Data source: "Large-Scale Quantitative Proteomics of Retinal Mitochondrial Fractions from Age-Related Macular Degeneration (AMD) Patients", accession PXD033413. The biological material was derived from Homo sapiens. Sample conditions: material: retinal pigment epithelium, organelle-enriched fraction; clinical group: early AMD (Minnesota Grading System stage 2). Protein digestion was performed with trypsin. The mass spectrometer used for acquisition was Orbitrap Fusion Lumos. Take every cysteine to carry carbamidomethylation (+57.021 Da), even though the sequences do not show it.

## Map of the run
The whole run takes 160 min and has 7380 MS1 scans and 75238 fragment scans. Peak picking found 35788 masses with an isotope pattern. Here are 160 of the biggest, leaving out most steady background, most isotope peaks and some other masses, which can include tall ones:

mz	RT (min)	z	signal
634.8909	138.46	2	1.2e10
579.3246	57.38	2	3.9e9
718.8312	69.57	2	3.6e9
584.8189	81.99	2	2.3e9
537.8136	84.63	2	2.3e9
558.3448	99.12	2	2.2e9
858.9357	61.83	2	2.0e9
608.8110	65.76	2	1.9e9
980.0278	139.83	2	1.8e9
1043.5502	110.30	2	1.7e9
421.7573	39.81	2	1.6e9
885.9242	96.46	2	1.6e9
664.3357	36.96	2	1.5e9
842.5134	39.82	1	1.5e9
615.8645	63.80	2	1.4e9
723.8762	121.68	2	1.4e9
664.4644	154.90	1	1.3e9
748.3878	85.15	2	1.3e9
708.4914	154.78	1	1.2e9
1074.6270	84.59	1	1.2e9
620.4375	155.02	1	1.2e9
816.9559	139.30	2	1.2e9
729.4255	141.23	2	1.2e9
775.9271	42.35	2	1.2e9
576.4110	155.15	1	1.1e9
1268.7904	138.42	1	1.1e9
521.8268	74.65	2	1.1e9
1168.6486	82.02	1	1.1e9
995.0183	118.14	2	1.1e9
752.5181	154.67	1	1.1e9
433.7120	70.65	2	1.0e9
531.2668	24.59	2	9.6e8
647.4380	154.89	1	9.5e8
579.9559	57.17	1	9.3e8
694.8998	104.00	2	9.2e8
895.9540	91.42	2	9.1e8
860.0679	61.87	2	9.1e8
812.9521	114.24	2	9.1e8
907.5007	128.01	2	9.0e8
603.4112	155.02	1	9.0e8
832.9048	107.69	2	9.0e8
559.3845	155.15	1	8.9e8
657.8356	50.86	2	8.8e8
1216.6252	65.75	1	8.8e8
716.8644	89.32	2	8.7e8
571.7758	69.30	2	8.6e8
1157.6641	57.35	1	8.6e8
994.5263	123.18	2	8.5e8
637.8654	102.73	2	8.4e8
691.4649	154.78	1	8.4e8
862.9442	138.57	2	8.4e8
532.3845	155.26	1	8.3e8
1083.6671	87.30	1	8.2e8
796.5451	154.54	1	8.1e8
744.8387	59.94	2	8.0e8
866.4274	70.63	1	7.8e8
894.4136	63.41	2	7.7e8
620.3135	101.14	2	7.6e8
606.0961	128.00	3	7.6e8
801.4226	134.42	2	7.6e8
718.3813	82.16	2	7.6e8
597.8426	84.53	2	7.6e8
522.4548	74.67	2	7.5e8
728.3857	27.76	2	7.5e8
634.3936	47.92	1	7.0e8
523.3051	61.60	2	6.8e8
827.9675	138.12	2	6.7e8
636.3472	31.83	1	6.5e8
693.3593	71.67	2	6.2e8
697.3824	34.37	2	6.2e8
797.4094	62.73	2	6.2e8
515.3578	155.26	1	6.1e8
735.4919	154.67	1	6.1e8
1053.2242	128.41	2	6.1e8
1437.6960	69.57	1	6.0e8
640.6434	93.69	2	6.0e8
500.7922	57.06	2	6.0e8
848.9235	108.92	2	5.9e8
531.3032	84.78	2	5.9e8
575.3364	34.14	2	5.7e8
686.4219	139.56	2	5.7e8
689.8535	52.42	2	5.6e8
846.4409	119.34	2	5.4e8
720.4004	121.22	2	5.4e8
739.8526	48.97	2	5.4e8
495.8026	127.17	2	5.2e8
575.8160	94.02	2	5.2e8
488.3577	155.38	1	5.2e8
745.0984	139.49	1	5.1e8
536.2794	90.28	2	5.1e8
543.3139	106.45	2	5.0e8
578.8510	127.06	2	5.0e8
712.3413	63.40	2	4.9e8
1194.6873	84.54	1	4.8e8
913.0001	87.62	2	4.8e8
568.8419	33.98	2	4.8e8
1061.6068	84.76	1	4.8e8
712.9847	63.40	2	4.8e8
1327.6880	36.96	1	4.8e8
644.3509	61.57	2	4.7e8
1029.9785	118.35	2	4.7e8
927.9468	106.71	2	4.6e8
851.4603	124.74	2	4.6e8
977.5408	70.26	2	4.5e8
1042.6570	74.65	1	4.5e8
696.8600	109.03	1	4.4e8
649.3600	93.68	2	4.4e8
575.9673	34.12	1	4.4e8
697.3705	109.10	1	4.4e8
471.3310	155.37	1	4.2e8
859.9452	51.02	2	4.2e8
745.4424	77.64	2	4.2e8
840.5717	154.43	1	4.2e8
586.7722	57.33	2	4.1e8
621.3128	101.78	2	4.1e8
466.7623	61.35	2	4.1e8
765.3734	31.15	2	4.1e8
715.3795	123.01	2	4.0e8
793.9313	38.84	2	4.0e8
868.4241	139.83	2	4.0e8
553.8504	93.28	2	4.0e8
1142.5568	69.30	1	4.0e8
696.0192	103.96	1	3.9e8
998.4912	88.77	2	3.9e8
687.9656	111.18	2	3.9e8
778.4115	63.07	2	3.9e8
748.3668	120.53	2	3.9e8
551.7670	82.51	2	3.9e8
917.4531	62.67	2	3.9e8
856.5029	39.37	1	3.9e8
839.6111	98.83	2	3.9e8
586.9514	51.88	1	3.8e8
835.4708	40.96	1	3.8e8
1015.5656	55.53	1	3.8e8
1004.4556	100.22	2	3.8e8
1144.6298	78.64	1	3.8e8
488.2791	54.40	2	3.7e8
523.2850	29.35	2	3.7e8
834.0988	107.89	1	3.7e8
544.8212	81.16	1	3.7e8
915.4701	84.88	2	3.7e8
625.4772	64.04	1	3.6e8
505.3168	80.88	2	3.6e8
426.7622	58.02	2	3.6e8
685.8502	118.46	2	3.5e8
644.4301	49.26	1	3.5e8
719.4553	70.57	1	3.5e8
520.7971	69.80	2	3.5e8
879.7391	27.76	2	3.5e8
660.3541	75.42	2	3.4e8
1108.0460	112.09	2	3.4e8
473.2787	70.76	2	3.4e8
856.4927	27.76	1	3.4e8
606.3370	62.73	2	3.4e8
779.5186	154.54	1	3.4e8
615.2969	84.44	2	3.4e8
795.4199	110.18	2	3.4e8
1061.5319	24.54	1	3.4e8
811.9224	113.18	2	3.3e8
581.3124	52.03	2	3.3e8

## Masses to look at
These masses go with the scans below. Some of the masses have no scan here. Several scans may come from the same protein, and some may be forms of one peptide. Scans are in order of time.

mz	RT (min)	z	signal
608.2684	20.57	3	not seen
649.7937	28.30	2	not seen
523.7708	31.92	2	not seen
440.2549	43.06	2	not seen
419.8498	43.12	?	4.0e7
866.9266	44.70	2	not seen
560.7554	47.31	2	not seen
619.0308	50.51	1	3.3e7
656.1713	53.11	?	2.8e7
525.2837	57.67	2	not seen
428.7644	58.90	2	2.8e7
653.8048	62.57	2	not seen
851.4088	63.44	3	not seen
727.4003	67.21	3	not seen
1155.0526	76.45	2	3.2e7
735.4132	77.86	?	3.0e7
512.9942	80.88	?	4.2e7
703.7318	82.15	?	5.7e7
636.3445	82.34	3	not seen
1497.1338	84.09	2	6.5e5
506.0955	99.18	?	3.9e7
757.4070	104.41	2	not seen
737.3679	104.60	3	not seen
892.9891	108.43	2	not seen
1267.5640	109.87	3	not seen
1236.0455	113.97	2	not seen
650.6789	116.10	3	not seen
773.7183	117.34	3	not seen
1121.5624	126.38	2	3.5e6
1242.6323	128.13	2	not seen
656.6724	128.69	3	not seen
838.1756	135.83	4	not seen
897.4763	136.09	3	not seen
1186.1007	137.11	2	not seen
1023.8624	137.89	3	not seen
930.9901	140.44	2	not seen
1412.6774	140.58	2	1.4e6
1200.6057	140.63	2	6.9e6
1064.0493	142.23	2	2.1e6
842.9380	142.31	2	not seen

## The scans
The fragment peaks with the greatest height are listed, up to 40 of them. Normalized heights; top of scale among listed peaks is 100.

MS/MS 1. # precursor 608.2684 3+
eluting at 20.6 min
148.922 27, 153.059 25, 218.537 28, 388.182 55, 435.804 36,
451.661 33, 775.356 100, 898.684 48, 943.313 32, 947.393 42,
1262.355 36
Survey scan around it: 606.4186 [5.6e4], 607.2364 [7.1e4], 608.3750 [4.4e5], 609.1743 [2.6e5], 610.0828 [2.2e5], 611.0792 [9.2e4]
Annotated peaks: 775.356 y7; 388.182 y7++; 947.393 b9
Top candidate: STGEKEEGETPEDTGTR, 60%
From: Alpha-2B adrenergic receptor (ADRA2B, P18089), if the peptide is right

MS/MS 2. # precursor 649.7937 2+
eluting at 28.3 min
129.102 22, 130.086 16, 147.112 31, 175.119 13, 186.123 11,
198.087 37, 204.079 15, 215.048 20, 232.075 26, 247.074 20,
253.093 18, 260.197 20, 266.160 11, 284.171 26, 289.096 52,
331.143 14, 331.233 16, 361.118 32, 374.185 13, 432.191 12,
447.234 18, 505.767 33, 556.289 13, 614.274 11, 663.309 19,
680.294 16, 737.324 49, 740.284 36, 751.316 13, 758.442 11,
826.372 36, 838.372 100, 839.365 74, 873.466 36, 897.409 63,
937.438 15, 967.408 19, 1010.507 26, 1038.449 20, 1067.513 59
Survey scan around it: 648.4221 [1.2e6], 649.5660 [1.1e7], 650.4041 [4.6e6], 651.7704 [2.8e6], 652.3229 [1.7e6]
Annotated peaks: 147.112 y1 +K; 284.171 y2 +H; 447.234 y3 +Y; 663.309 y5 +TD; 826.372 y6 +Y; 897.409 y7 +A; 1067.513 y9 +GL; 614.274 y10++ +C; 232.075 b2 +AC; 289.096 b3 +G; 737.324 b7; 129.102 y1-H2O; 130.086 y1-NH3; 266.160 y2-H2O; 204.079 a2; 331.143 int CGL
Top candidate: ACGLAYTDYHK, 99%
From: 2-hydroxyacyl-CoA lyase 2 (ILVBL, A1L0T0)

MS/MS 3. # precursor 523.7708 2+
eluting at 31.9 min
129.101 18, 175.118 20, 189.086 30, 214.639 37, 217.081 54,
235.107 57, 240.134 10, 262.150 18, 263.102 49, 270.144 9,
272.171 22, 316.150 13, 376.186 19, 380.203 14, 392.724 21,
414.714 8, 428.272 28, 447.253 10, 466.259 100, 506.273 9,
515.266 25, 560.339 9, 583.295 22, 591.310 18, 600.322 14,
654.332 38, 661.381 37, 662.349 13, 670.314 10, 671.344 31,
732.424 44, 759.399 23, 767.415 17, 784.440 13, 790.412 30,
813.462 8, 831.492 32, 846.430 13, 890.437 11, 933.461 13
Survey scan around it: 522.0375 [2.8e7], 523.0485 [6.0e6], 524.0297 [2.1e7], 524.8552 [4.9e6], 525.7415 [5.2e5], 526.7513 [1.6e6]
Annotated peaks: 175.118 y1 +R; 272.171 y2 +P; 428.272 y3 +R; 600.322 y5 +GD; 784.440 y7 +LA; 392.724 y7++; 466.259 y8++ +F; 263.102 b2 +DF; 376.186 b3 +L; 583.295 y5-NH3; 654.332 y6-NH3; 767.415 y7-NH3; 235.107 a2
Top candidate: DFLAGDRPR, 99%
From: Receptor for retinol uptake STRA6 (STRA6, Q9BX79)

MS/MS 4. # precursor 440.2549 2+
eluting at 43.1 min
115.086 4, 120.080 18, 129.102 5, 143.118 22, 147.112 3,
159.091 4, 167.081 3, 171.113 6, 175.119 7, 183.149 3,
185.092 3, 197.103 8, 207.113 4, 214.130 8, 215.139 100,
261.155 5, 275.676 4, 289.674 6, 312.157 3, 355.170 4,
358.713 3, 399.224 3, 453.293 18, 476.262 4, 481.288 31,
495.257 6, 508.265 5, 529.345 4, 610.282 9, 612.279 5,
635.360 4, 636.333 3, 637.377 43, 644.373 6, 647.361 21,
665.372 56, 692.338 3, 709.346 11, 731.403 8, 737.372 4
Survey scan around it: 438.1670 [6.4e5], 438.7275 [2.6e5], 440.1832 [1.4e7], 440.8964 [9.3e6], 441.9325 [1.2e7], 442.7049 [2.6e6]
Annotated peaks: 215.139 y2 +PV; 399.224 y4 +PS; 214.130 b2 +GR; 481.288 b5 +PGL; 289.674 b6++ +P; 665.372 b7 +S; 197.103 b2-NH3; 647.361 b7-H2O; 453.293 a5; 637.377 a7; 143.118 int GL-CO; 167.081 int PS-H2O; 171.113 int GL; 185.092 int PS
Top candidate: GRPGLPSPV, 95%
From: Receptor for retinol uptake STRA6 (STRA6, Q9BX79)

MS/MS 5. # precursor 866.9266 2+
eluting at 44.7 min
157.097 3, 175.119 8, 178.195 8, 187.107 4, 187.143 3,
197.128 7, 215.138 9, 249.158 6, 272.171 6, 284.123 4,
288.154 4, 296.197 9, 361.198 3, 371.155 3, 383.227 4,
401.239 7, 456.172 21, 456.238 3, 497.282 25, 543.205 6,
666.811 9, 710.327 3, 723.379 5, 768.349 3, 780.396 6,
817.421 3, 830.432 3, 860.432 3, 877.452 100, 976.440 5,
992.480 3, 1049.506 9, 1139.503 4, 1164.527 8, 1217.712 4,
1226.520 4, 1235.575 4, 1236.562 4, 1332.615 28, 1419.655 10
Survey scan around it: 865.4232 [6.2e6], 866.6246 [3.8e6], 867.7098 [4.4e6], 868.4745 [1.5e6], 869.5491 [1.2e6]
Annotated peaks: 175.119 y1 +R; 272.171 y2 +P; 497.282 y5 +PGA; 723.379 y7 +PE; 780.396 y8 +G; 877.452 y9 +P; 992.480 y10 +D; 1049.506 y11 +G; 1164.527 y12 +D; 1332.615 y14 +PA; 666.811 y14++; 1419.655 y15 +S; 710.327 y15++; 215.138 b2 +LT; 401.239 b4 +VS; 1236.562 b13; 860.432 y9-NH3; 197.128 b2-H2O; 296.197 b3-H2O; 383.227 b4-H2O; 187.143 a2; 187.107 int VS; 284.123 int PAD; 288.154 int TVS; 371.155 int SPAD; 456.172 int PADGD
Top candidate: LTVSPADGDPGPEPGAPR, 99%
From: Alpha-1-syntrophin (SNTA1, Q13424)

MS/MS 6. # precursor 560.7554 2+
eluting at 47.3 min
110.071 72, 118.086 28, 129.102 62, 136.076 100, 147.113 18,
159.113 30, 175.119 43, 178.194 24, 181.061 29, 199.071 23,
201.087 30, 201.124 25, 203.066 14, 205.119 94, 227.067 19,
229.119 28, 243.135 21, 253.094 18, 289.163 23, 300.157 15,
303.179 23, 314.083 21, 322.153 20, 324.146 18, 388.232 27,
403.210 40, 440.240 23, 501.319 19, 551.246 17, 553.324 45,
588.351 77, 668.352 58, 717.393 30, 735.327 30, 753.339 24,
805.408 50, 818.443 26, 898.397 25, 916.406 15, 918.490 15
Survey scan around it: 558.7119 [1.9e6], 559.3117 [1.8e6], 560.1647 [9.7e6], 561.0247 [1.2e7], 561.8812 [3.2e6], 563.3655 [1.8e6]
Annotated peaks: 118.086 y1 +V; 205.119 y2 +S; 322.153 b3 +SPH; 753.339 b7; 916.406 b8 +Y; 735.327 b7-H2O; 898.397 b8-H2O; 110.071 immonium H; 136.076 immonium Y
Top candidate: SPHWGSTYSV, 75%
From: Prostaglandin-H2 D-isomerase (PTGDS, P41222), if the peptide is right

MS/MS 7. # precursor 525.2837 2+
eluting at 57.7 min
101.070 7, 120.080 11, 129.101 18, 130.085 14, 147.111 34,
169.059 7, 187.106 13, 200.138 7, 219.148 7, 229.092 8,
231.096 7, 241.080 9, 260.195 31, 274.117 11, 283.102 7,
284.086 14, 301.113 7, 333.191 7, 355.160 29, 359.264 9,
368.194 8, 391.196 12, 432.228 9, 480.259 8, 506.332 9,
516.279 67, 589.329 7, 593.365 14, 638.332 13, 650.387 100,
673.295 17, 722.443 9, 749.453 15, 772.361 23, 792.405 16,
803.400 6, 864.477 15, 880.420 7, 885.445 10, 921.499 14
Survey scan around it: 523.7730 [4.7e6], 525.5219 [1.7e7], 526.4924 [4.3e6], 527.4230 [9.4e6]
Annotated peaks: 147.111 y1 +K; 260.195 y2 +L; 359.264 y3 +V; 506.332 y4 +F; 593.365 y5 +S; 650.387 y6 +G; 749.453 y7 +V; 864.477 y8 +D; 921.499 y9 +G; 301.113 b3 +QGD; 129.101 y1-H2O; 130.085 y1-NH3; 169.059 b2-NH3; 283.102 b3-H2O; 284.086 b3-NH3; 673.295 b7-H2O; 772.361 b8-H2O; 885.445 b9-H2O; 101.070 a1; 516.279 parent-H2O++; 391.196 int VGSF; 120.080 immonium F
Top candidate: QGDVGSFVLK, 99%
From: 2-hydroxyacyl-CoA lyase 2 (ILVBL, A1L0T0)

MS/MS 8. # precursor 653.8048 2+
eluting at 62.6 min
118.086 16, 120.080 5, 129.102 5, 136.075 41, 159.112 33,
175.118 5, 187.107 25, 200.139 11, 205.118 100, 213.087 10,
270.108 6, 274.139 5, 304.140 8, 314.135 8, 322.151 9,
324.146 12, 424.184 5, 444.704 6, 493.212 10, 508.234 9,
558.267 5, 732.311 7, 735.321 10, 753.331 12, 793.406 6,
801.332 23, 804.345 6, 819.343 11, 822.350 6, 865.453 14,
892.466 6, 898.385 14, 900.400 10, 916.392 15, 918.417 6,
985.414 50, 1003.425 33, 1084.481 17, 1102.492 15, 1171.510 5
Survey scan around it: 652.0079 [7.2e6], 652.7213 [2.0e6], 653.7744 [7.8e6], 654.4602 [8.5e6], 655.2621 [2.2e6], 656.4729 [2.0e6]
Annotated peaks: 118.086 y1 +V; 205.118 y2 +S; 322.151 b3 +SPH; 508.234 b4 +W; 753.331 b7 +GST; 916.392 b8 +Y; 1003.425 b9 +S; 1102.492 b10 +V; 187.107 y2-H2O; 304.140 b3-H2O; 735.321 b7-H2O; 898.385 b8-H2O; 985.414 b9-H2O; 493.212 b9-H2O++; 1084.481 b10-H2O; 1171.510 b11-H2O; 274.139 int SVS; 324.146 int HW; 136.075 immonium Y
Top candidate: SPHWGSTYSVSV, 99%
From: Prostaglandin-H2 D-isomerase (PTGDS, P41222)

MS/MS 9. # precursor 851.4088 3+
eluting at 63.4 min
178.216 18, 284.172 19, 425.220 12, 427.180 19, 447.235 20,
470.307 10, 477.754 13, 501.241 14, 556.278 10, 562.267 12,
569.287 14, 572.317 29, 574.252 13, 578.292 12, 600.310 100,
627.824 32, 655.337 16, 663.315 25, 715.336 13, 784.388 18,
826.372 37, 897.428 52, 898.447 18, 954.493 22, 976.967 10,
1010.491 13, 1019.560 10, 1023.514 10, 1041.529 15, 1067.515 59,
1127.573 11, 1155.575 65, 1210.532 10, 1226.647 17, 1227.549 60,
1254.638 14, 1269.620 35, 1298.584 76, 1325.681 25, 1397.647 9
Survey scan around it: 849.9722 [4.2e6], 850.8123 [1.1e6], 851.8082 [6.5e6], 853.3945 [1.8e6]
Relative to scan 2, this peptide measures about 1253.63 Da heavier. Recurring here: that scan's y2, y3, y5, y6 and y9.
Annotated peaks: 284.172 y2 +HK; 447.235 y3 +Y; 562.267 y4 +D; 663.315 y5 +T; 826.372 y6 +Y; 1010.491 y8 +LA; 1067.515 y9 +G; 1227.549 y10 +C; 1298.584 y11 +A; 1397.647 y12 +V; 976.967 y18++; 501.241 b4; 600.310 b5 +V; 784.388 b7 +PS; 954.493 b9 +LG; 477.754 b9++; 1041.529 b10 +S; 1155.575 b11 +N; 578.292 b11++; 1254.638 b12 +V; 627.824 b12++; 1325.681 b13 +A; 1210.532 y10-NH3; 1023.514 b10-H2O; 569.287 b11-H2O++; 572.317 a5; 1127.573 a11; 1226.647 a12
Top candidate: SREQVPSLGSNVACGLAYTDYHK, 99%
From: 2-hydroxyacyl-CoA lyase 2 (ILVBL, A1L0T0)

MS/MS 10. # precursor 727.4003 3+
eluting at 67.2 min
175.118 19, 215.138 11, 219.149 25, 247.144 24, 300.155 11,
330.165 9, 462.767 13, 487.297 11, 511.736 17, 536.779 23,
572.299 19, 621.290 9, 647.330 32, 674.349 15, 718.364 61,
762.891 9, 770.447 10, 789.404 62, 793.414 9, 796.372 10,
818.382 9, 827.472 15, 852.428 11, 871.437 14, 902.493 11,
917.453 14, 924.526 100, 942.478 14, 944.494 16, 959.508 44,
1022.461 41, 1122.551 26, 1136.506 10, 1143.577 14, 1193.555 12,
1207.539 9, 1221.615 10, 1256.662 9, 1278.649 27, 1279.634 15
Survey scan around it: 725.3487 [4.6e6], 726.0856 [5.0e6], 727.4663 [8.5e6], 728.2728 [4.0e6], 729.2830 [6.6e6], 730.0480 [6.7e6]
Annotated peaks: 175.118 y1 +R; 770.447 y7; 827.472 y8 +G; 924.526 y9 +P; 462.767 y9++; 944.494 b8; 536.779 b9++ +Q; 1143.577 b10 +A; 572.299 b10++; 1256.662 b11 +L; 959.508 b18-NH3++
Top candidate: LSLHHNELQALPGPVLSQAR, 90%
From: Chondroadherin-like protein (CHADL, Q6NUI6)
Probably co-isolated: AGESVLVHGASGGVGLAACQIAR/3 at m/z 727.38, with 487.297 y4; 647.330 y5; 718.364 y6; 789.404 y7; 793.414 b8; 1122.551 b13; 1221.615 b14; 1278.649 b15

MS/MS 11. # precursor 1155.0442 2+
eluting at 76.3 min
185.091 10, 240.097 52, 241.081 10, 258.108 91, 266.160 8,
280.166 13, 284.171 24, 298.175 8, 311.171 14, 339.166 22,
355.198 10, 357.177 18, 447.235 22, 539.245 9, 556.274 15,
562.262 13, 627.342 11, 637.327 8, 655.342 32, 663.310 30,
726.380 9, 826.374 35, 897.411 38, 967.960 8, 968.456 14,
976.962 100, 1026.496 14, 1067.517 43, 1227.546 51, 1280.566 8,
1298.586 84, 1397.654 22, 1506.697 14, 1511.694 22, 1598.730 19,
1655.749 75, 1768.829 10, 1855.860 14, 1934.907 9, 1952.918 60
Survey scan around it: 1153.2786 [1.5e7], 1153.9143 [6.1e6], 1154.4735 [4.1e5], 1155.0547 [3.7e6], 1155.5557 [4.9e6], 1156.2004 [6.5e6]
Compared with scan 9, the neutral mass is about 243.13 Da lighter. Shared peaks include that scan's y4, y5, y6, y9, y10, y11, y12 and y18++. Shifted by that mass: scan 9's b4 to 258.108 (b2 here), b5 to 357.177 (b3 here).
Annotated peaks: 284.171 y2 +HK; 447.235 y3 +Y; 562.262 y4 +D; 663.310 y5 +T; 826.374 y6 +Y; 897.411 y7 +A; 1067.517 y9 +GL; 1227.546 y10 +C; 1298.586 y11 +A; 1397.654 y12 +V; 1511.694 y13 +N; 1598.730 y14 +S; 1655.749 y15 +G; 1768.829 y16 +L; 1855.860 y17 +S; 1952.918 y18 +P; 976.962 y18++; 1026.496 y19++ +V; 258.108 b2 +EQ; 357.177 b3 +V; 266.160 y2-H2O; 1280.566 y11-H2O; 1934.907 y18-H2O; 967.960 y18-H2O++; 968.456 y18-NH3++; 240.097 b2-H2O; 241.081 b2-NH3; 339.166 b3-H2O; 185.091 int PS; 280.166 int PSL-H2O; 298.175 int PSL; 355.198 int PSLG; 556.274 int PSLGSN
Top candidate: EQVPSLGSNVACGLAYTDYHK, 99%
From: 2-hydroxyacyl-CoA lyase 2 (ILVBL, A1L0T0)

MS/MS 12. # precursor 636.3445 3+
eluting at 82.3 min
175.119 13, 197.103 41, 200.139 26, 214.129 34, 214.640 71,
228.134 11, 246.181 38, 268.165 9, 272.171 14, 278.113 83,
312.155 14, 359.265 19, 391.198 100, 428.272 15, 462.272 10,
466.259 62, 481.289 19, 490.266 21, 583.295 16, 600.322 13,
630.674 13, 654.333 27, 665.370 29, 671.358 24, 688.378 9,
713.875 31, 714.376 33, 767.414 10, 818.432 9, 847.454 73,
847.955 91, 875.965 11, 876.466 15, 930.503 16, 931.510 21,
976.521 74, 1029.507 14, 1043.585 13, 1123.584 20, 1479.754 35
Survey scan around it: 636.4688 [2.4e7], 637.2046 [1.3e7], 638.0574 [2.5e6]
Compared with scan 3, the neutral mass is about 860.48 Da heavier. The peaks in common include that scan's y1, y2, y3, y5 and y8++. Shifted by that mass: that scan's b2 to 1123.584 (b11 here).
Annotated peaks: 175.119 y1 +R; 272.171 y2 +P; 428.272 y3 +R; 214.640 y3++; 600.322 y5 +GD; 671.358 y6 +A; 931.510 y8 +FL; 466.259 y8++; 713.875 y13++; 847.454 y16++ +PGL; 214.129 b2 +GR; 481.289 b5 +PGL; 665.370 b7 +PS; 976.521 b10 +PVD; 1123.584 b11 +F; 1479.754 b15; 818.432 b16++ +R; 583.295 y5-NH3; 654.333 y6-NH3; 767.414 y7-NH3; 1029.507 y9-NH3; 197.103 b2-NH3; 630.674 parent-NH3+++; 268.165 int PGL; 312.155 int PVD; 714.376 y13++ isotope; 847.955 y16++ isotope
Top candidate: GRPGLPSPVDFLAGDRPR, 99%
From: Receptor for retinol uptake STRA6 (STRA6, Q9BX79)

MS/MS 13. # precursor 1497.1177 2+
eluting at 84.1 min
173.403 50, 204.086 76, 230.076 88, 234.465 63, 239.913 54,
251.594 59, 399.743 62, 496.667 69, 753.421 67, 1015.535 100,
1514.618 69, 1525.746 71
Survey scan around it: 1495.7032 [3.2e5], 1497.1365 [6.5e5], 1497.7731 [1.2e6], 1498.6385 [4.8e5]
Annotated peaks: 1015.535 y8; 230.076 b2 +DN
Top candidate: DNVYYYDEEGGGEEDQDFDLSQLHR, 60%
From: Cadherin-1 (CDH1, P12830), if the peptide is right

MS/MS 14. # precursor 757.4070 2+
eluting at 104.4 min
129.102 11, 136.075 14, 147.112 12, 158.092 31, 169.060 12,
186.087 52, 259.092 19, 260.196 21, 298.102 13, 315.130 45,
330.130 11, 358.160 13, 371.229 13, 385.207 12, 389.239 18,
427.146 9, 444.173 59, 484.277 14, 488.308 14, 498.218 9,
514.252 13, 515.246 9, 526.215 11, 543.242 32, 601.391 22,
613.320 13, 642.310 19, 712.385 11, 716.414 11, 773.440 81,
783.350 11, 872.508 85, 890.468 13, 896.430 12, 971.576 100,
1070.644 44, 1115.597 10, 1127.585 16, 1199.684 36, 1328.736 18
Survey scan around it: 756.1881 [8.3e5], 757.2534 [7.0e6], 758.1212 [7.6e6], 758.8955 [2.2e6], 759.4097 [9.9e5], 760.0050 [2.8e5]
Annotated peaks: 147.112 y1 +K; 260.196 y2 +I; 389.239 y3 +E; 488.308 y4 +V; 601.391 y5 +L; 716.414 y6 +D; 773.440 y7 +G; 872.508 y8 +V; 971.576 y9 +V; 1070.644 y10 +V; 1199.684 y11 +E; 1328.736 y12 +E; 186.087 b2 +NA; 315.130 b3 +E; 444.173 b4 +E; 543.242 b5 +V; 642.310 b6 +V; 129.102 y1-H2O; 371.229 y3-H2O; 169.060 b2-NH3; 298.102 b3-NH3; 427.146 b4-NH3; 526.215 b5-NH3; 158.092 a2; 515.246 a5; 259.092 int EE; 330.130 int AEE; 358.160 int EEV; 385.207 int VGDL
Top candidate: NAEEVVVGDLVEIK, 99%
From: Sodium/potassium-transporting ATPase subunit alpha-3 (ATP1A3, P13637)

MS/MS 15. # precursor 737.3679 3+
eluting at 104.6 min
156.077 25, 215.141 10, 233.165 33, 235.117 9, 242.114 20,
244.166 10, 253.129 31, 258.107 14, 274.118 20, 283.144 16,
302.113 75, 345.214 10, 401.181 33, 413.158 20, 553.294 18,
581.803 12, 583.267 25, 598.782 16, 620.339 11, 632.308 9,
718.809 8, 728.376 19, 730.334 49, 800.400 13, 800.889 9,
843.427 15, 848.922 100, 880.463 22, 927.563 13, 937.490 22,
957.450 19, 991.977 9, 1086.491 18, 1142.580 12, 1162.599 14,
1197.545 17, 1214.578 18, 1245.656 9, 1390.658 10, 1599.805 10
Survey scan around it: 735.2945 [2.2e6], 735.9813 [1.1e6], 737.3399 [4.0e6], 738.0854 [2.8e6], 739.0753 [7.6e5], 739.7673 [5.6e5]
Annotated peaks: 244.166 y2 +PK; 1142.580 y10; 1599.805 y14; 800.400 y14++; 848.922 y15++ +P; 302.113 b2 +DW; 401.181 b3 +V; 1390.658 b12-H2O; 274.118 a2
Top candidate: DWVIPPISCPENEKGPFPK, 90%
From: Cadherin-1 (CDH1, P12830)

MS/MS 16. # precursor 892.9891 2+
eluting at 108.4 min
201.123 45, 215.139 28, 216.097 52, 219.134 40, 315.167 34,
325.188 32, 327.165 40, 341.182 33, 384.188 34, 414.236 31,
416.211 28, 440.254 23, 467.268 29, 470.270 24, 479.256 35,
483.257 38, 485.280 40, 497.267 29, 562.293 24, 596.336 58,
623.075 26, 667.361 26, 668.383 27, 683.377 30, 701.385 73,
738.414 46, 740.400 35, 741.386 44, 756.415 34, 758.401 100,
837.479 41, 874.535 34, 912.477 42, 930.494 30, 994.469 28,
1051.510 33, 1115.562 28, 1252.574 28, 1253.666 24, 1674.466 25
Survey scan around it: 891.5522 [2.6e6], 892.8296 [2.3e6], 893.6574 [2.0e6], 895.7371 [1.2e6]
Annotated peaks: 219.134 y2 +TV; 701.385 y7; 758.401 y8 +G; 930.494 y10 +TA; 201.123 b2 +LS; 756.415 b9; 315.167 y3-H2O; 416.211 y4-H2O; 683.377 y7-H2O; 740.400 y8-H2O; 741.386 y8-NH3; 912.477 y10-H2O; 1253.666 y14-NH3; 341.182 b4-H2O; 440.254 b5-H2O; 497.267 b6-H2O; 596.336 b7-H2O; 738.414 b9-H2O; 837.479 b10-H2O; 215.139 int LT; 216.097 int TN; 325.188 int GPGL; 327.165 int TAGP; 483.257 int PGLTN
Top candidate: LSGTVGVAAVTAGPGLTNTV, 90%
From: 2-hydroxyacyl-CoA lyase 2 (ILVBL, A1L0T0)

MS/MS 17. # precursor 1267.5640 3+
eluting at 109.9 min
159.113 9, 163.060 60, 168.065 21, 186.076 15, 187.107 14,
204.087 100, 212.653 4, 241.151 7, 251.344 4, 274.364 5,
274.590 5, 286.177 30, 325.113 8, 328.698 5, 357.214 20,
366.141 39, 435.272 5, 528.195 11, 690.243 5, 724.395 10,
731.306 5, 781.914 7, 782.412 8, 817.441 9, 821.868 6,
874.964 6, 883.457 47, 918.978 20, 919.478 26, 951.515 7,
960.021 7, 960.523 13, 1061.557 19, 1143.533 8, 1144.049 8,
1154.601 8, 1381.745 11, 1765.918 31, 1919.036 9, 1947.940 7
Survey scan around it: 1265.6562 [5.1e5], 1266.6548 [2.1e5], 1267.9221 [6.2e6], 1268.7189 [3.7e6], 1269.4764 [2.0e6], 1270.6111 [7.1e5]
Annotated peaks: 435.272 y3 +FLR; 724.395 y6 +TST; 951.515 y8 +NL; 781.914 y15++; 817.441 y16++ +A; 187.107 b2 +SV; 286.177 b3 +V; 357.214 b4 +A; 159.113 a2; 168.065 HexNAc-2H2O oxonium; 186.076 HexNAc-H2O oxonium; 204.087 HexNAc oxonium; 366.141 HexHexNAc oxonium; 528.195 Hex2HexNAc oxonium; 960.021 Y0++; 1061.557 Y1++; 1919.036 Y0; 782.412 y15++ isotope; 960.523 Y0++ isotope
Top candidate: SVVAPATDGGLNLTSTFLR, glycosylated (about 1882 Da of glycan, composition uncertain), 90%
From: Prostaglandin-H2 D-isomerase (PTGDS, P41222)

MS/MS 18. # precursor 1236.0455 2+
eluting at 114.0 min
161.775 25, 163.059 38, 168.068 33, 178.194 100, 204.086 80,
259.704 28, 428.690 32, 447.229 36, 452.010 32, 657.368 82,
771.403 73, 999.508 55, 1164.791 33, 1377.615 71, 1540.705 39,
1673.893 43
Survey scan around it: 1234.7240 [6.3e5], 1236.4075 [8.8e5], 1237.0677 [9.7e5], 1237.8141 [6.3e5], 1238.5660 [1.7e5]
Annotated peaks: 447.229 y4; 657.368 y6 +PI; 771.403 y7 +N; 999.508 y9 +VE; 1377.615 y12 +SCM; 1540.705 y13 +Y
Top candidate: VLMEDDDLYSCMVENPISQGR, 90%
From: Hepatic and glial cell adhesion molecule (HEPACAM, Q14CZ8)

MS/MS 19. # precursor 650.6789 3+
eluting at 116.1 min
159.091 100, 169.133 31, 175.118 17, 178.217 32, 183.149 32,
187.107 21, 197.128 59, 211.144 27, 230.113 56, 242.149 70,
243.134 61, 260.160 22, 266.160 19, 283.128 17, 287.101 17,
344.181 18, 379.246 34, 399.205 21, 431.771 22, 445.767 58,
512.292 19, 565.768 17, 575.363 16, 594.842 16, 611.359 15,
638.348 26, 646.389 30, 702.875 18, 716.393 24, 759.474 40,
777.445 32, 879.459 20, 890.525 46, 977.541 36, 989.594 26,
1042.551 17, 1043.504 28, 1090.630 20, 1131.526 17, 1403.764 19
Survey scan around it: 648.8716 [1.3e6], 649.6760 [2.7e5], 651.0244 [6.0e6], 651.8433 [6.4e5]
Annotated peaks: 260.160 y2 +QI; 266.160 b2 +HK; 379.246 b3 +I; 575.363 b5 +PV; 777.445 b7 +MA; 890.525 b8 +L; 445.767 b8++; 989.594 b9 +V; 638.348 b12++ +GND; 1403.764 b14 +AG; 242.149 y2-H2O; 243.134 y2-NH3; 344.181 y3-NH3; 399.205 int PVMA; 512.292 int PVMAL; 611.359 int PVMALV; 159.091 immonium W
Top candidate: HKIPVMALVGNDAGWTQI, 99%
From: 2-hydroxyacyl-CoA lyase 2 (ILVBL, A1L0T0)

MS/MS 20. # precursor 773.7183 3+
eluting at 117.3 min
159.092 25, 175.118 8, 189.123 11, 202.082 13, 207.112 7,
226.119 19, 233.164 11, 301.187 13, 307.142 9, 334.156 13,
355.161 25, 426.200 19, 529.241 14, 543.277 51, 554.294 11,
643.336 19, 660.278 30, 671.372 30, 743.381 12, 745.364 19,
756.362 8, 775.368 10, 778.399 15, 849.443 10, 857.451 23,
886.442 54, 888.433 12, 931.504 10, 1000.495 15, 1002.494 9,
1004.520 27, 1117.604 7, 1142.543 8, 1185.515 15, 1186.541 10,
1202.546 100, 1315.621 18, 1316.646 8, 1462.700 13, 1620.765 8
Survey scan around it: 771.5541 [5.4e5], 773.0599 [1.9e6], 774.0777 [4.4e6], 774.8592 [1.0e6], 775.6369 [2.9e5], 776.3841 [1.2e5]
Annotated peaks: 189.123 y2 +AV; 543.277 y5 +PQE; 671.372 y6 +K; 857.451 y7 +W; 1004.520 y8 +F; 1117.604 y9 +I; 529.241 b4; 660.278 b5 +M; 886.442 b7 +LL; 1000.495 b8 +N; 1202.546 b10 +SD; 1315.621 b11 +I; 1462.700 b12 +F; 1185.515 b10-NH3; 202.082 int NS; 226.119 int PQ; 334.156 int FW; 355.161 int PQE; 426.200 int PQEA; 159.092 immonium W
Top candidate: NREEMLLNSDIFWKPQEAV, 99%
From: 2-hydroxyacyl-CoA lyase 2 (ILVBL, A1L0T0)

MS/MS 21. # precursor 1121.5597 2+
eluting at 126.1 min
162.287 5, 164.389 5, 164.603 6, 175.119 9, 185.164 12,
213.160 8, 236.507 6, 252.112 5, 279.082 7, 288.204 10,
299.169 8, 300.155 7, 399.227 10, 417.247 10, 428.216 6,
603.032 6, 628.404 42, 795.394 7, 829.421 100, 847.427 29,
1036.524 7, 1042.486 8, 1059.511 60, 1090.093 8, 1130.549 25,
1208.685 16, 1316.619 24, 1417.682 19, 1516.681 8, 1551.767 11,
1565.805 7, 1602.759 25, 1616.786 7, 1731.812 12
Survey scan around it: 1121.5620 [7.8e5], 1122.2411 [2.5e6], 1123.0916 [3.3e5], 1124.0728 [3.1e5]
Annotated peaks: 175.119 y1 +R; 288.204 y2 +L; 417.247 y3 +E; 847.427 y6 +W(+15.99)VE; 1059.511 y8 +PD; 1130.549 y9 +A; 1316.619 y10 +W; 1417.682 y11 +T; 1602.759 y13 +GQ; 213.160 b2 +LV; 399.227 b4 +EG; 829.421 y6-H2O; 1042.486 y8-NH3; 185.164 a2; 299.169 int GLQ; 300.155 int EGL; 428.216 int EGLQ
Top candidate: LVEGLQGQTWAPDW(+15.99)VEELR, 70%
From: 2-hydroxyacyl-CoA lyase 2 (ILVBL, A1L0T0), if the peptide is right

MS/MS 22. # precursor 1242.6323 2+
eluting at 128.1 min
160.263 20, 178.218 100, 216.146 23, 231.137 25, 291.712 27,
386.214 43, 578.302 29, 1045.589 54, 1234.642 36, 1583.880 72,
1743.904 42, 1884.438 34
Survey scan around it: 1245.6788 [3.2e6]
Annotated peaks: 386.214 y3 +PNR; 1583.880 y15; 1743.904 y16 +C; 578.302 b5
Top candidate: VLNNHYCPGGFVNILGFPVPNR, 60%
From: Rhomboid-related protein 4 (RHBDD1, Q8TEB9), if the peptide is right

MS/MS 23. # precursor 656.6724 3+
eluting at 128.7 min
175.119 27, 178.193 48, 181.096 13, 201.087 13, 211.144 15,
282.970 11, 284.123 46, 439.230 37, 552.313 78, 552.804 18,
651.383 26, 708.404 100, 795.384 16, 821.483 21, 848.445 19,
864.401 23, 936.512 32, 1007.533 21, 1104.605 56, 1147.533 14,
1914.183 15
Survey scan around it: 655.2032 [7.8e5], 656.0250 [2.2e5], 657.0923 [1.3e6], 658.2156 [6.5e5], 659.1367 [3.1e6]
Annotated peaks: 175.119 y1 +R; 439.230 y3 +YT; 552.313 y4 +I; 651.383 y5 +V; 708.404 y6 +G; 821.483 y7 +L; 936.512 y8 +D; 1104.605 y10 +PA; 552.804 y10++; 864.401 b9; 1147.533 b12 +PAD; 211.144 int IP; 284.123 int PAD
Top candidate: IGSSGFDSIPADLGVIYTR, 99%
From: Saccharopine dehydrogenase-like oxidoreductase (SCCPDH, Q8NBX0)

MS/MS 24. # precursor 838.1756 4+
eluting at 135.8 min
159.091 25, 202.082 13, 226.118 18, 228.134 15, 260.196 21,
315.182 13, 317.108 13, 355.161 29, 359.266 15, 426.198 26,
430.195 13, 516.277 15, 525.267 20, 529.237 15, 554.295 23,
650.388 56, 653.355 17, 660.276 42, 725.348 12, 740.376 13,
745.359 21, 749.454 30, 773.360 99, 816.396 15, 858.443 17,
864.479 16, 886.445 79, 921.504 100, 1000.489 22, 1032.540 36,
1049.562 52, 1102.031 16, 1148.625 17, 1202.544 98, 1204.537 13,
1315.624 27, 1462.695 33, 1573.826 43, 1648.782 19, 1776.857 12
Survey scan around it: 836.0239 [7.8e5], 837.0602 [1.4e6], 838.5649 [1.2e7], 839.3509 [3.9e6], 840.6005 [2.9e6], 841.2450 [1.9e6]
Against scan 20, this peptide measures about 1030.54 Da heavier. Recurring here: scan 20's b4, b5, b7, b8, b10, b11 and b12. Shifted by that mass: scan 20's y5 to 1573.826 (y15 here).
Annotated peaks: 260.196 y2 +LK; 359.266 y3 +V; 650.388 y6 +GSF; 749.454 y7 +V; 864.479 y8 +D; 921.504 y9 +G; 1049.562 y10 +Q; 1148.625 y11 +V; 1573.826 y15; 529.237 b4; 660.276 b5 +M; 773.360 b6 +L; 886.445 b7 +L; 1000.489 b8 +N; 1202.544 b10 +SD; 1315.624 b11 +I; 1462.695 b12 +F; 1648.782 b13 +W; 1776.857 b14 +K; 1032.540 y10-NH3; 516.277 y10-H2O++; 202.082 int NS; 226.118 int PQ; 228.134 int LN; 315.182 int WK; 317.108 int NSD; 355.161 int PQE; 426.198 int PQEA; 430.195 int LNSD; 525.267 int PQEAV; 159.091 immonium W
Top candidate: NREEMLLNSDIFWKPQEAVQGDVGSFVLK, 99%
From: 2-hydroxyacyl-CoA lyase 2 (ILVBL, A1L0T0)

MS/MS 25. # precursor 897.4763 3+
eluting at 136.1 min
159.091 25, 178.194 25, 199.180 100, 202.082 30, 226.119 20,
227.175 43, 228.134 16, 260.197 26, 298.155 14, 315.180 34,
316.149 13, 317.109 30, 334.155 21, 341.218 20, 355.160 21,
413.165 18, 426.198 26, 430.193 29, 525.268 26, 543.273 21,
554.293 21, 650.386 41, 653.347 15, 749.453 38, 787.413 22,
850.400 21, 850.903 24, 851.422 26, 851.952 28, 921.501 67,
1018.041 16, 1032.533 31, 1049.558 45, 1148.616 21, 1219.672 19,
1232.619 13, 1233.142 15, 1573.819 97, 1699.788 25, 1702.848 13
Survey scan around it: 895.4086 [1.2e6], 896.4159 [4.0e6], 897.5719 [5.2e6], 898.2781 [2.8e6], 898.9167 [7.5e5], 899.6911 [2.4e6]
Relative to scan 24, this peptide measures about 659.27 Da lighter. The peaks in common include scan 24's y2, y6, y7, y9, y10, y11 and y15. Shifted by that mass: scan 24's b7 to 227.175 (b2 here), b8 to 341.218 (b3 here), b10 to 543.273 (b5 here).
Annotated peaks: 260.197 y2 +LK; 650.386 y6; 749.453 y7 +V; 921.501 y9 +GD; 1049.558 y10 +Q; 1148.616 y11 +V; 1219.672 y12 +A; 1573.819 y15 +PQE; 787.413 y15++; 1018.041 y18++ +FWK; 1232.619 y22++; 227.175 b2 +LL; 341.218 b3 +N; 543.273 b5 +SD; 1032.533 y10-NH3; 525.268 b5-H2O; 199.180 a2; 202.082 int NS; 226.119 int PQ; 228.134 int LN; 315.180 int WK; 316.149 int SDI; 317.109 int NSD; 334.155 int FW; 355.160 int PQE; 426.198 int PQEA; 430.193 int LNSD; 159.091 immonium W
Top candidate: LLNSDIFWKPQEAVQGDVGSFVLK, 99%
From: 2-hydroxyacyl-CoA lyase 2 (ILVBL, A1L0T0)

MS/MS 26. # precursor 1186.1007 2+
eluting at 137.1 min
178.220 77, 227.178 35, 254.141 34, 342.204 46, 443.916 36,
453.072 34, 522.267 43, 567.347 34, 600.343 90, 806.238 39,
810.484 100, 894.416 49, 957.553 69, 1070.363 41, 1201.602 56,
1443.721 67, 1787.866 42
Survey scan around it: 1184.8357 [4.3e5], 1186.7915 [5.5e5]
Annotated peaks: 600.343 y5; 810.484 y7 +PL; 957.553 y8 +F; 1201.602 y10 +ED; 1443.721 y12 +EL; 1787.866 y15 +SQE; 227.178 b2 +LL; 342.204 b3 +D
Top candidate: LLDIESQEELEDFPLPTVQR, 90%
From: Epidermal growth factor receptor kinase substrate 8-like protein 2 (EPS8L2, Q9H6S3)

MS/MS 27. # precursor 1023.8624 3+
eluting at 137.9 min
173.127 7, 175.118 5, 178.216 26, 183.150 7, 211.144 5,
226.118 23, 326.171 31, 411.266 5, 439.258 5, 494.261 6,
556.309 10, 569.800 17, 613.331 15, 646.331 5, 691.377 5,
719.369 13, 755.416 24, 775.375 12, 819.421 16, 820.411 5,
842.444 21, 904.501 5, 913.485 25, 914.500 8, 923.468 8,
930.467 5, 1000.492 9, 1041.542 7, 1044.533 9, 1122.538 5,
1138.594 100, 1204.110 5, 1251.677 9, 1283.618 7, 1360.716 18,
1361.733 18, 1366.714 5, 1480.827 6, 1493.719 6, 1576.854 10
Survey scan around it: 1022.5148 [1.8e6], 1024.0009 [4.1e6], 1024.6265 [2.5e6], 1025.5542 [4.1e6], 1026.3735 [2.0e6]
Annotated peaks: 175.118 y1 +R; 755.416 y6; 842.444 y7 +S; 913.485 y8 +A; 1041.542 y9 +Q; 1138.594 y10 +P; 569.800 y10++; 1251.677 y11 +I; 1366.714 y12 +D; 1576.854 y14 +PL; 646.331 b6; 775.375 b7 +E; 1000.492 b9 +PQ; 1283.618 b12 +PEG; 1493.719 b14 +PL; 1204.110 y22-NH3++; 183.150 int PL-CO; 211.144 int PL; 226.118 int PQ; 326.171 int PLD; 439.258 int LPLD; 494.261 int PEGPL
Top candidate: LFAGAWEPQPEGPLPLDIPQASPQQVQR, 90%
From: 2-hydroxyacyl-CoA lyase 2 (ILVBL, A1L0T0)

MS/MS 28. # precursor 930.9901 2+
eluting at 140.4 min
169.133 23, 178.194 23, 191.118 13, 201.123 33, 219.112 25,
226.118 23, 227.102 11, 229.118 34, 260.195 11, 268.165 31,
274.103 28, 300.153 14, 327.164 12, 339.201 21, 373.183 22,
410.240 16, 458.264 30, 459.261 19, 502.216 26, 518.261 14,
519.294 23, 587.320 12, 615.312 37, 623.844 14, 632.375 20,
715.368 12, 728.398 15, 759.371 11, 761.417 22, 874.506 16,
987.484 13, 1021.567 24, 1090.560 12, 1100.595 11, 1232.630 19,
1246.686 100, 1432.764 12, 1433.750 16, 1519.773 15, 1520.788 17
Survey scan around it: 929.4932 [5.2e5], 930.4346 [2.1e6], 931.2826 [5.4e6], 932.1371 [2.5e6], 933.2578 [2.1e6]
Annotated peaks: 260.195 y2 +LK; 519.294 y4 +MQ; 632.375 y5 +L; 761.417 y6 +E; 874.506 y7 +L; 1021.567 y8 +F; 1246.686 y10 +PQ; 623.844 y10++; 1432.764 y12 +GE; 1519.773 y13 +S; 229.118 b2 +ID; 987.484 b9; 201.123 a2; 274.103 int SGE; 373.183 int PQF; 518.261 int QFLE; 615.312 int PQFLE; 728.398 int PQFLEL; 1520.788 y13 isotope
Top candidate: IDISGEPQFLELMQLK, 99%
From: Saccharopine dehydrogenase-like oxidoreductase (SCCPDH, Q8NBX0)

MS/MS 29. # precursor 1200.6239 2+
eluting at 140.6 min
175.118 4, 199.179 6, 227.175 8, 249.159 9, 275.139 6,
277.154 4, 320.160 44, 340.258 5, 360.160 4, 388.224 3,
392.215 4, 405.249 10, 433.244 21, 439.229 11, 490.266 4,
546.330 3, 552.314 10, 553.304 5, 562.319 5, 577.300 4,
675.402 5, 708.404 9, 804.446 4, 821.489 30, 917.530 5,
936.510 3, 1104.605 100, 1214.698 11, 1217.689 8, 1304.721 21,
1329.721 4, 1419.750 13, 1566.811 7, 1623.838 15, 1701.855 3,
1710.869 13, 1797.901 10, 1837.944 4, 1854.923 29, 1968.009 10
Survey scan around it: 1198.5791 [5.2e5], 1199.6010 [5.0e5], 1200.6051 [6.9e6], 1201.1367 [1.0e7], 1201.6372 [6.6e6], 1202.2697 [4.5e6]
Relative to scan 23, the neutral mass is about 432.24 Da heavier. The peaks in common include that scan's y1, y3, y4, y6, y7, y8 and y10.
Annotated peaks: 175.118 y1 +R; 439.229 y3 +YT; 552.314 y4 +I; 708.404 y6 +GV; 821.489 y7 +L; 936.510 y8 +D; 1104.605 y10 +PA; 1217.689 y11 +I; 1304.721 y12 +S; 1419.750 y13 +D; 1566.811 y14 +F; 1623.838 y15 +G; 1710.869 y16 +S; 1797.901 y17 +S; 1854.923 y18 +G; 1968.009 y19 +I; 320.160 b3 +GVY; 433.244 b4 +I; 546.330 b5 +I; 405.249 a4; 199.179 int II-CO; 227.175 int II; 249.159 int YI-CO; 277.154 int YI
Top candidate: GVYIIGSSGFDSIPADLGVIYTR, 99%
From: Saccharopine dehydrogenase-like oxidoreductase (SCCPDH, Q8NBX0)

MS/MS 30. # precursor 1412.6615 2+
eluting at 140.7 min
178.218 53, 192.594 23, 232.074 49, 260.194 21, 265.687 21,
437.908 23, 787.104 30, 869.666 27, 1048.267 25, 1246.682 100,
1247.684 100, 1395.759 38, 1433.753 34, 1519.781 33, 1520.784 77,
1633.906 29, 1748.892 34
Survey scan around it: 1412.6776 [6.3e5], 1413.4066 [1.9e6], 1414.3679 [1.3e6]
Annotated peaks: 260.194 y2 +LK; 1247.684 y10; 1433.753 y12 +GE; 1520.784 y13 +S; 1748.892 y15 +DI; 232.074 b2 +AC
Top candidate: ACIENGASCIDISGEPQFLELMQ(+0.98)LK, 50% / ACIENGASCIDISGEPQ(+0.98)FLELMQLK, 30%
The peaks do not settle the modification site.
From: Saccharopine dehydrogenase-like oxidoreductase (SCCPDH, Q8NBX0)

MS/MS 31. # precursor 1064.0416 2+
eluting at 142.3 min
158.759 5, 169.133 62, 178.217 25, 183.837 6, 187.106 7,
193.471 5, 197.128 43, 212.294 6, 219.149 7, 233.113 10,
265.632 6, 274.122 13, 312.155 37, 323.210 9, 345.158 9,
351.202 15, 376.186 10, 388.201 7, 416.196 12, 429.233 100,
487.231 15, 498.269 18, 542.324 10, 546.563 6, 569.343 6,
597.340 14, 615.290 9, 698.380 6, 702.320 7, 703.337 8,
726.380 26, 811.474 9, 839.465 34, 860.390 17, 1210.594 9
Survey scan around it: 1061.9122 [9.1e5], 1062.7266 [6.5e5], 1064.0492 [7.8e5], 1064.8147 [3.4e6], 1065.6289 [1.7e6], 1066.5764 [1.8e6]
Annotated peaks: 233.113 y2 +DV; 429.233 y4 +PV; 542.324 y5 +L; 274.122 b3 +AAM; 345.158 b4 +A; 416.196 b5 +A; 487.231 b6 +A; 615.290 b7 +Q; 702.320 b8 +S; 860.390 b10 +GT; 1210.594 b14; 388.201 a5; 312.155 int PVD; 351.202 int PGPV; 376.186 int FVE; 498.269 int PGPVF; 597.340 int PGPVFV
Top candidate: AAMAAAQSGTPGPVFVELPVDV, 99%
From: 2-hydroxyacyl-CoA lyase 2 (ILVBL, A1L0T0)

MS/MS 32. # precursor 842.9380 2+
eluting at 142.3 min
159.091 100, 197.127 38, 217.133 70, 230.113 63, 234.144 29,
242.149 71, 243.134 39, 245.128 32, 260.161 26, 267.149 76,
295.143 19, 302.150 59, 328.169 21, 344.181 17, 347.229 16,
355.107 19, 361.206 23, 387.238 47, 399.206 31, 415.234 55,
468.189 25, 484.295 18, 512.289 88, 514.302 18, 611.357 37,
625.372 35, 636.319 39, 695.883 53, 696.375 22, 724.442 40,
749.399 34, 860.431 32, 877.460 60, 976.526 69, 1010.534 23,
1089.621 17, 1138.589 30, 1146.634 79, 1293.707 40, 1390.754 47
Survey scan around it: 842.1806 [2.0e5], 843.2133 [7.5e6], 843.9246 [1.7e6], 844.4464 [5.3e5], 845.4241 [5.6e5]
Compared with scan 19, this peptide measures about 265.15 Da lighter. The peaks in common include scan 19's y2. Moved by the same mass: scan 19's b7 to 512.289 (b5 here), b8 to 625.372 (b6 here), b9 to 724.442 (b7 here), b14 to 1138.589 (b12 here).
Annotated peaks: 260.161 y2 +QI; 361.206 y3 +T; 512.289 b5; 625.372 b6 +L; 724.442 b7 +V; 1010.534 b10 +GND; 1138.589 b12 +AG; 242.149 y2-H2O; 243.134 y2-NH3; 344.181 y3-NH3; 484.295 a5; 328.169 int PVM; 399.206 int PVMA; 415.234 int VMAL; 611.357 int PVMALV; 159.091 immonium W
Top candidate: IPVMALVGNDAGWTQI, 90%
From: 2-hydroxyacyl-CoA lyase 2 (ILVBL, A1L0T0)

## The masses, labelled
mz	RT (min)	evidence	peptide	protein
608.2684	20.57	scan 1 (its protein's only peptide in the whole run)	STGEKEEGETPEDTGTR (uncertain)	ADRA2B, if the peptide is right (rests on one peptide)
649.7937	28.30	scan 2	ACGLAYTDYHK	ILVBL
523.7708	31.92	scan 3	DFLAGDRPR	STRA6
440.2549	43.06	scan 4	GRPGLPSPV	STRA6
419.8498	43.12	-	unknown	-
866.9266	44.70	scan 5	LTVSPADGDPGPEPGAPR	SNTA1
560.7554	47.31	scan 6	SPHWGSTYSV (uncertain)	PTGDS, if the peptide is right
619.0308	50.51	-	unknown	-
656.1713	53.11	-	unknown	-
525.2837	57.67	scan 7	QGDVGSFVLK	ILVBL
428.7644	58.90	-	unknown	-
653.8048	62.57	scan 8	SPHWGSTYSVSV	PTGDS
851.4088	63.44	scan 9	SREQVPSLGSNVACGLAYTDYHK	ILVBL
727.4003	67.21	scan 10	LSLHHNELQALPGPVLSQAR	CHADL
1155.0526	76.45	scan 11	EQVPSLGSNVACGLAYTDYHK	ILVBL
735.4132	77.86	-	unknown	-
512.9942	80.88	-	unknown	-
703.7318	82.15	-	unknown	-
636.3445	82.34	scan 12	GRPGLPSPVDFLAGDRPR	STRA6
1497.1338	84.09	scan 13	DNVYYYDEEGGGEEDQDFDLSQLHR (uncertain)	CDH1, if the peptide is right
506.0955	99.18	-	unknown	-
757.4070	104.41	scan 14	NAEEVVVGDLVEIK	ATP1A3
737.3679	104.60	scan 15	DWVIPPISCPENEKGPFPK	CDH1
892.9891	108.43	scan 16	LSGTVGVAAVTAGPGLTNTV	ILVBL
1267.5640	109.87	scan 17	SVVAPATDGGLNLTSTFLR carrying about 1882 Da of N-glycan of unsettled composition	PTGDS
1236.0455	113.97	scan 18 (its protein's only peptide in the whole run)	VLMEDDDLYSCMVENPISQGR	HEPACAM (rests on one peptide)
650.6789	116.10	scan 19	HKIPVMALVGNDAGWTQI	ILVBL
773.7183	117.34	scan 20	NREEMLLNSDIFWKPQEAV	ILVBL
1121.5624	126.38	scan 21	LVEGLQGQTWAPDW(+15.99)VEELR (uncertain)	ILVBL, if the peptide is right
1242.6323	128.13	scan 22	VLNNHYCPGGFVNILGFPVPNR (uncertain)	RHBDD1, if the peptide is right
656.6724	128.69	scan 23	IGSSGFDSIPADLGVIYTR	SCCPDH
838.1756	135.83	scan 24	NREEMLLNSDIFWKPQEAVQGDVGSFVLK	ILVBL
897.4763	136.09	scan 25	LLNSDIFWKPQEAVQGDVGSFVLK	ILVBL
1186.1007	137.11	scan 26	LLDIESQEELEDFPLPTVQR	EPS8L2
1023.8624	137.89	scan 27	LFAGAWEPQPEGPLPLDIPQASPQQVQR	ILVBL
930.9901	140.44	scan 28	IDISGEPQFLELMQLK	SCCPDH
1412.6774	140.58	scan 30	ACIENGASCIDISGEPQFLELMQ(+0.98)LK (site uncertain)	SCCPDH
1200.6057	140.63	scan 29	GVYIIGSSGFDSIPADLGVIYTR	SCCPDH
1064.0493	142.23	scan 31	AAMAAAQSGTPGPVFVELPVDV	ILVBL
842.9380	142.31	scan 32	IPVMALVGNDAGWTQI	ILVBL

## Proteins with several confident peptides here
- Scans 2, 7, 9, 11, 16, 19, 20, 24, 25, 27, 31 and 32: 12 peptides of 2-hydroxyacyl-CoA lyase 2 (ILVBL, A1L0T0). These scans cover residues 111-130, 191-212, 248-275, 376-404 and 537-577 of its 632 residues. Scan 21 may belong here too.
- Scans 3, 4 and 12: 3 peptides of Receptor for retinol uptake STRA6 (STRA6, Q9BX79). These scans cover residues 83-100 of its 667 residues.
- Scans 8 and 17: 2 peptides of Prostaglandin-H2 D-isomerase (PTGDS, P41222). These scans cover residues 67-85 and 109-120 of its 190 residues. Scan 6 may belong here too.
- Scans 23, 28, 29 and 30: 4 peptides of Saccharopine dehydrogenase-like oxidoreductase (SCCPDH, Q8NBX0). These scans cover residues 112-136 and 145-167 of its 429 residues.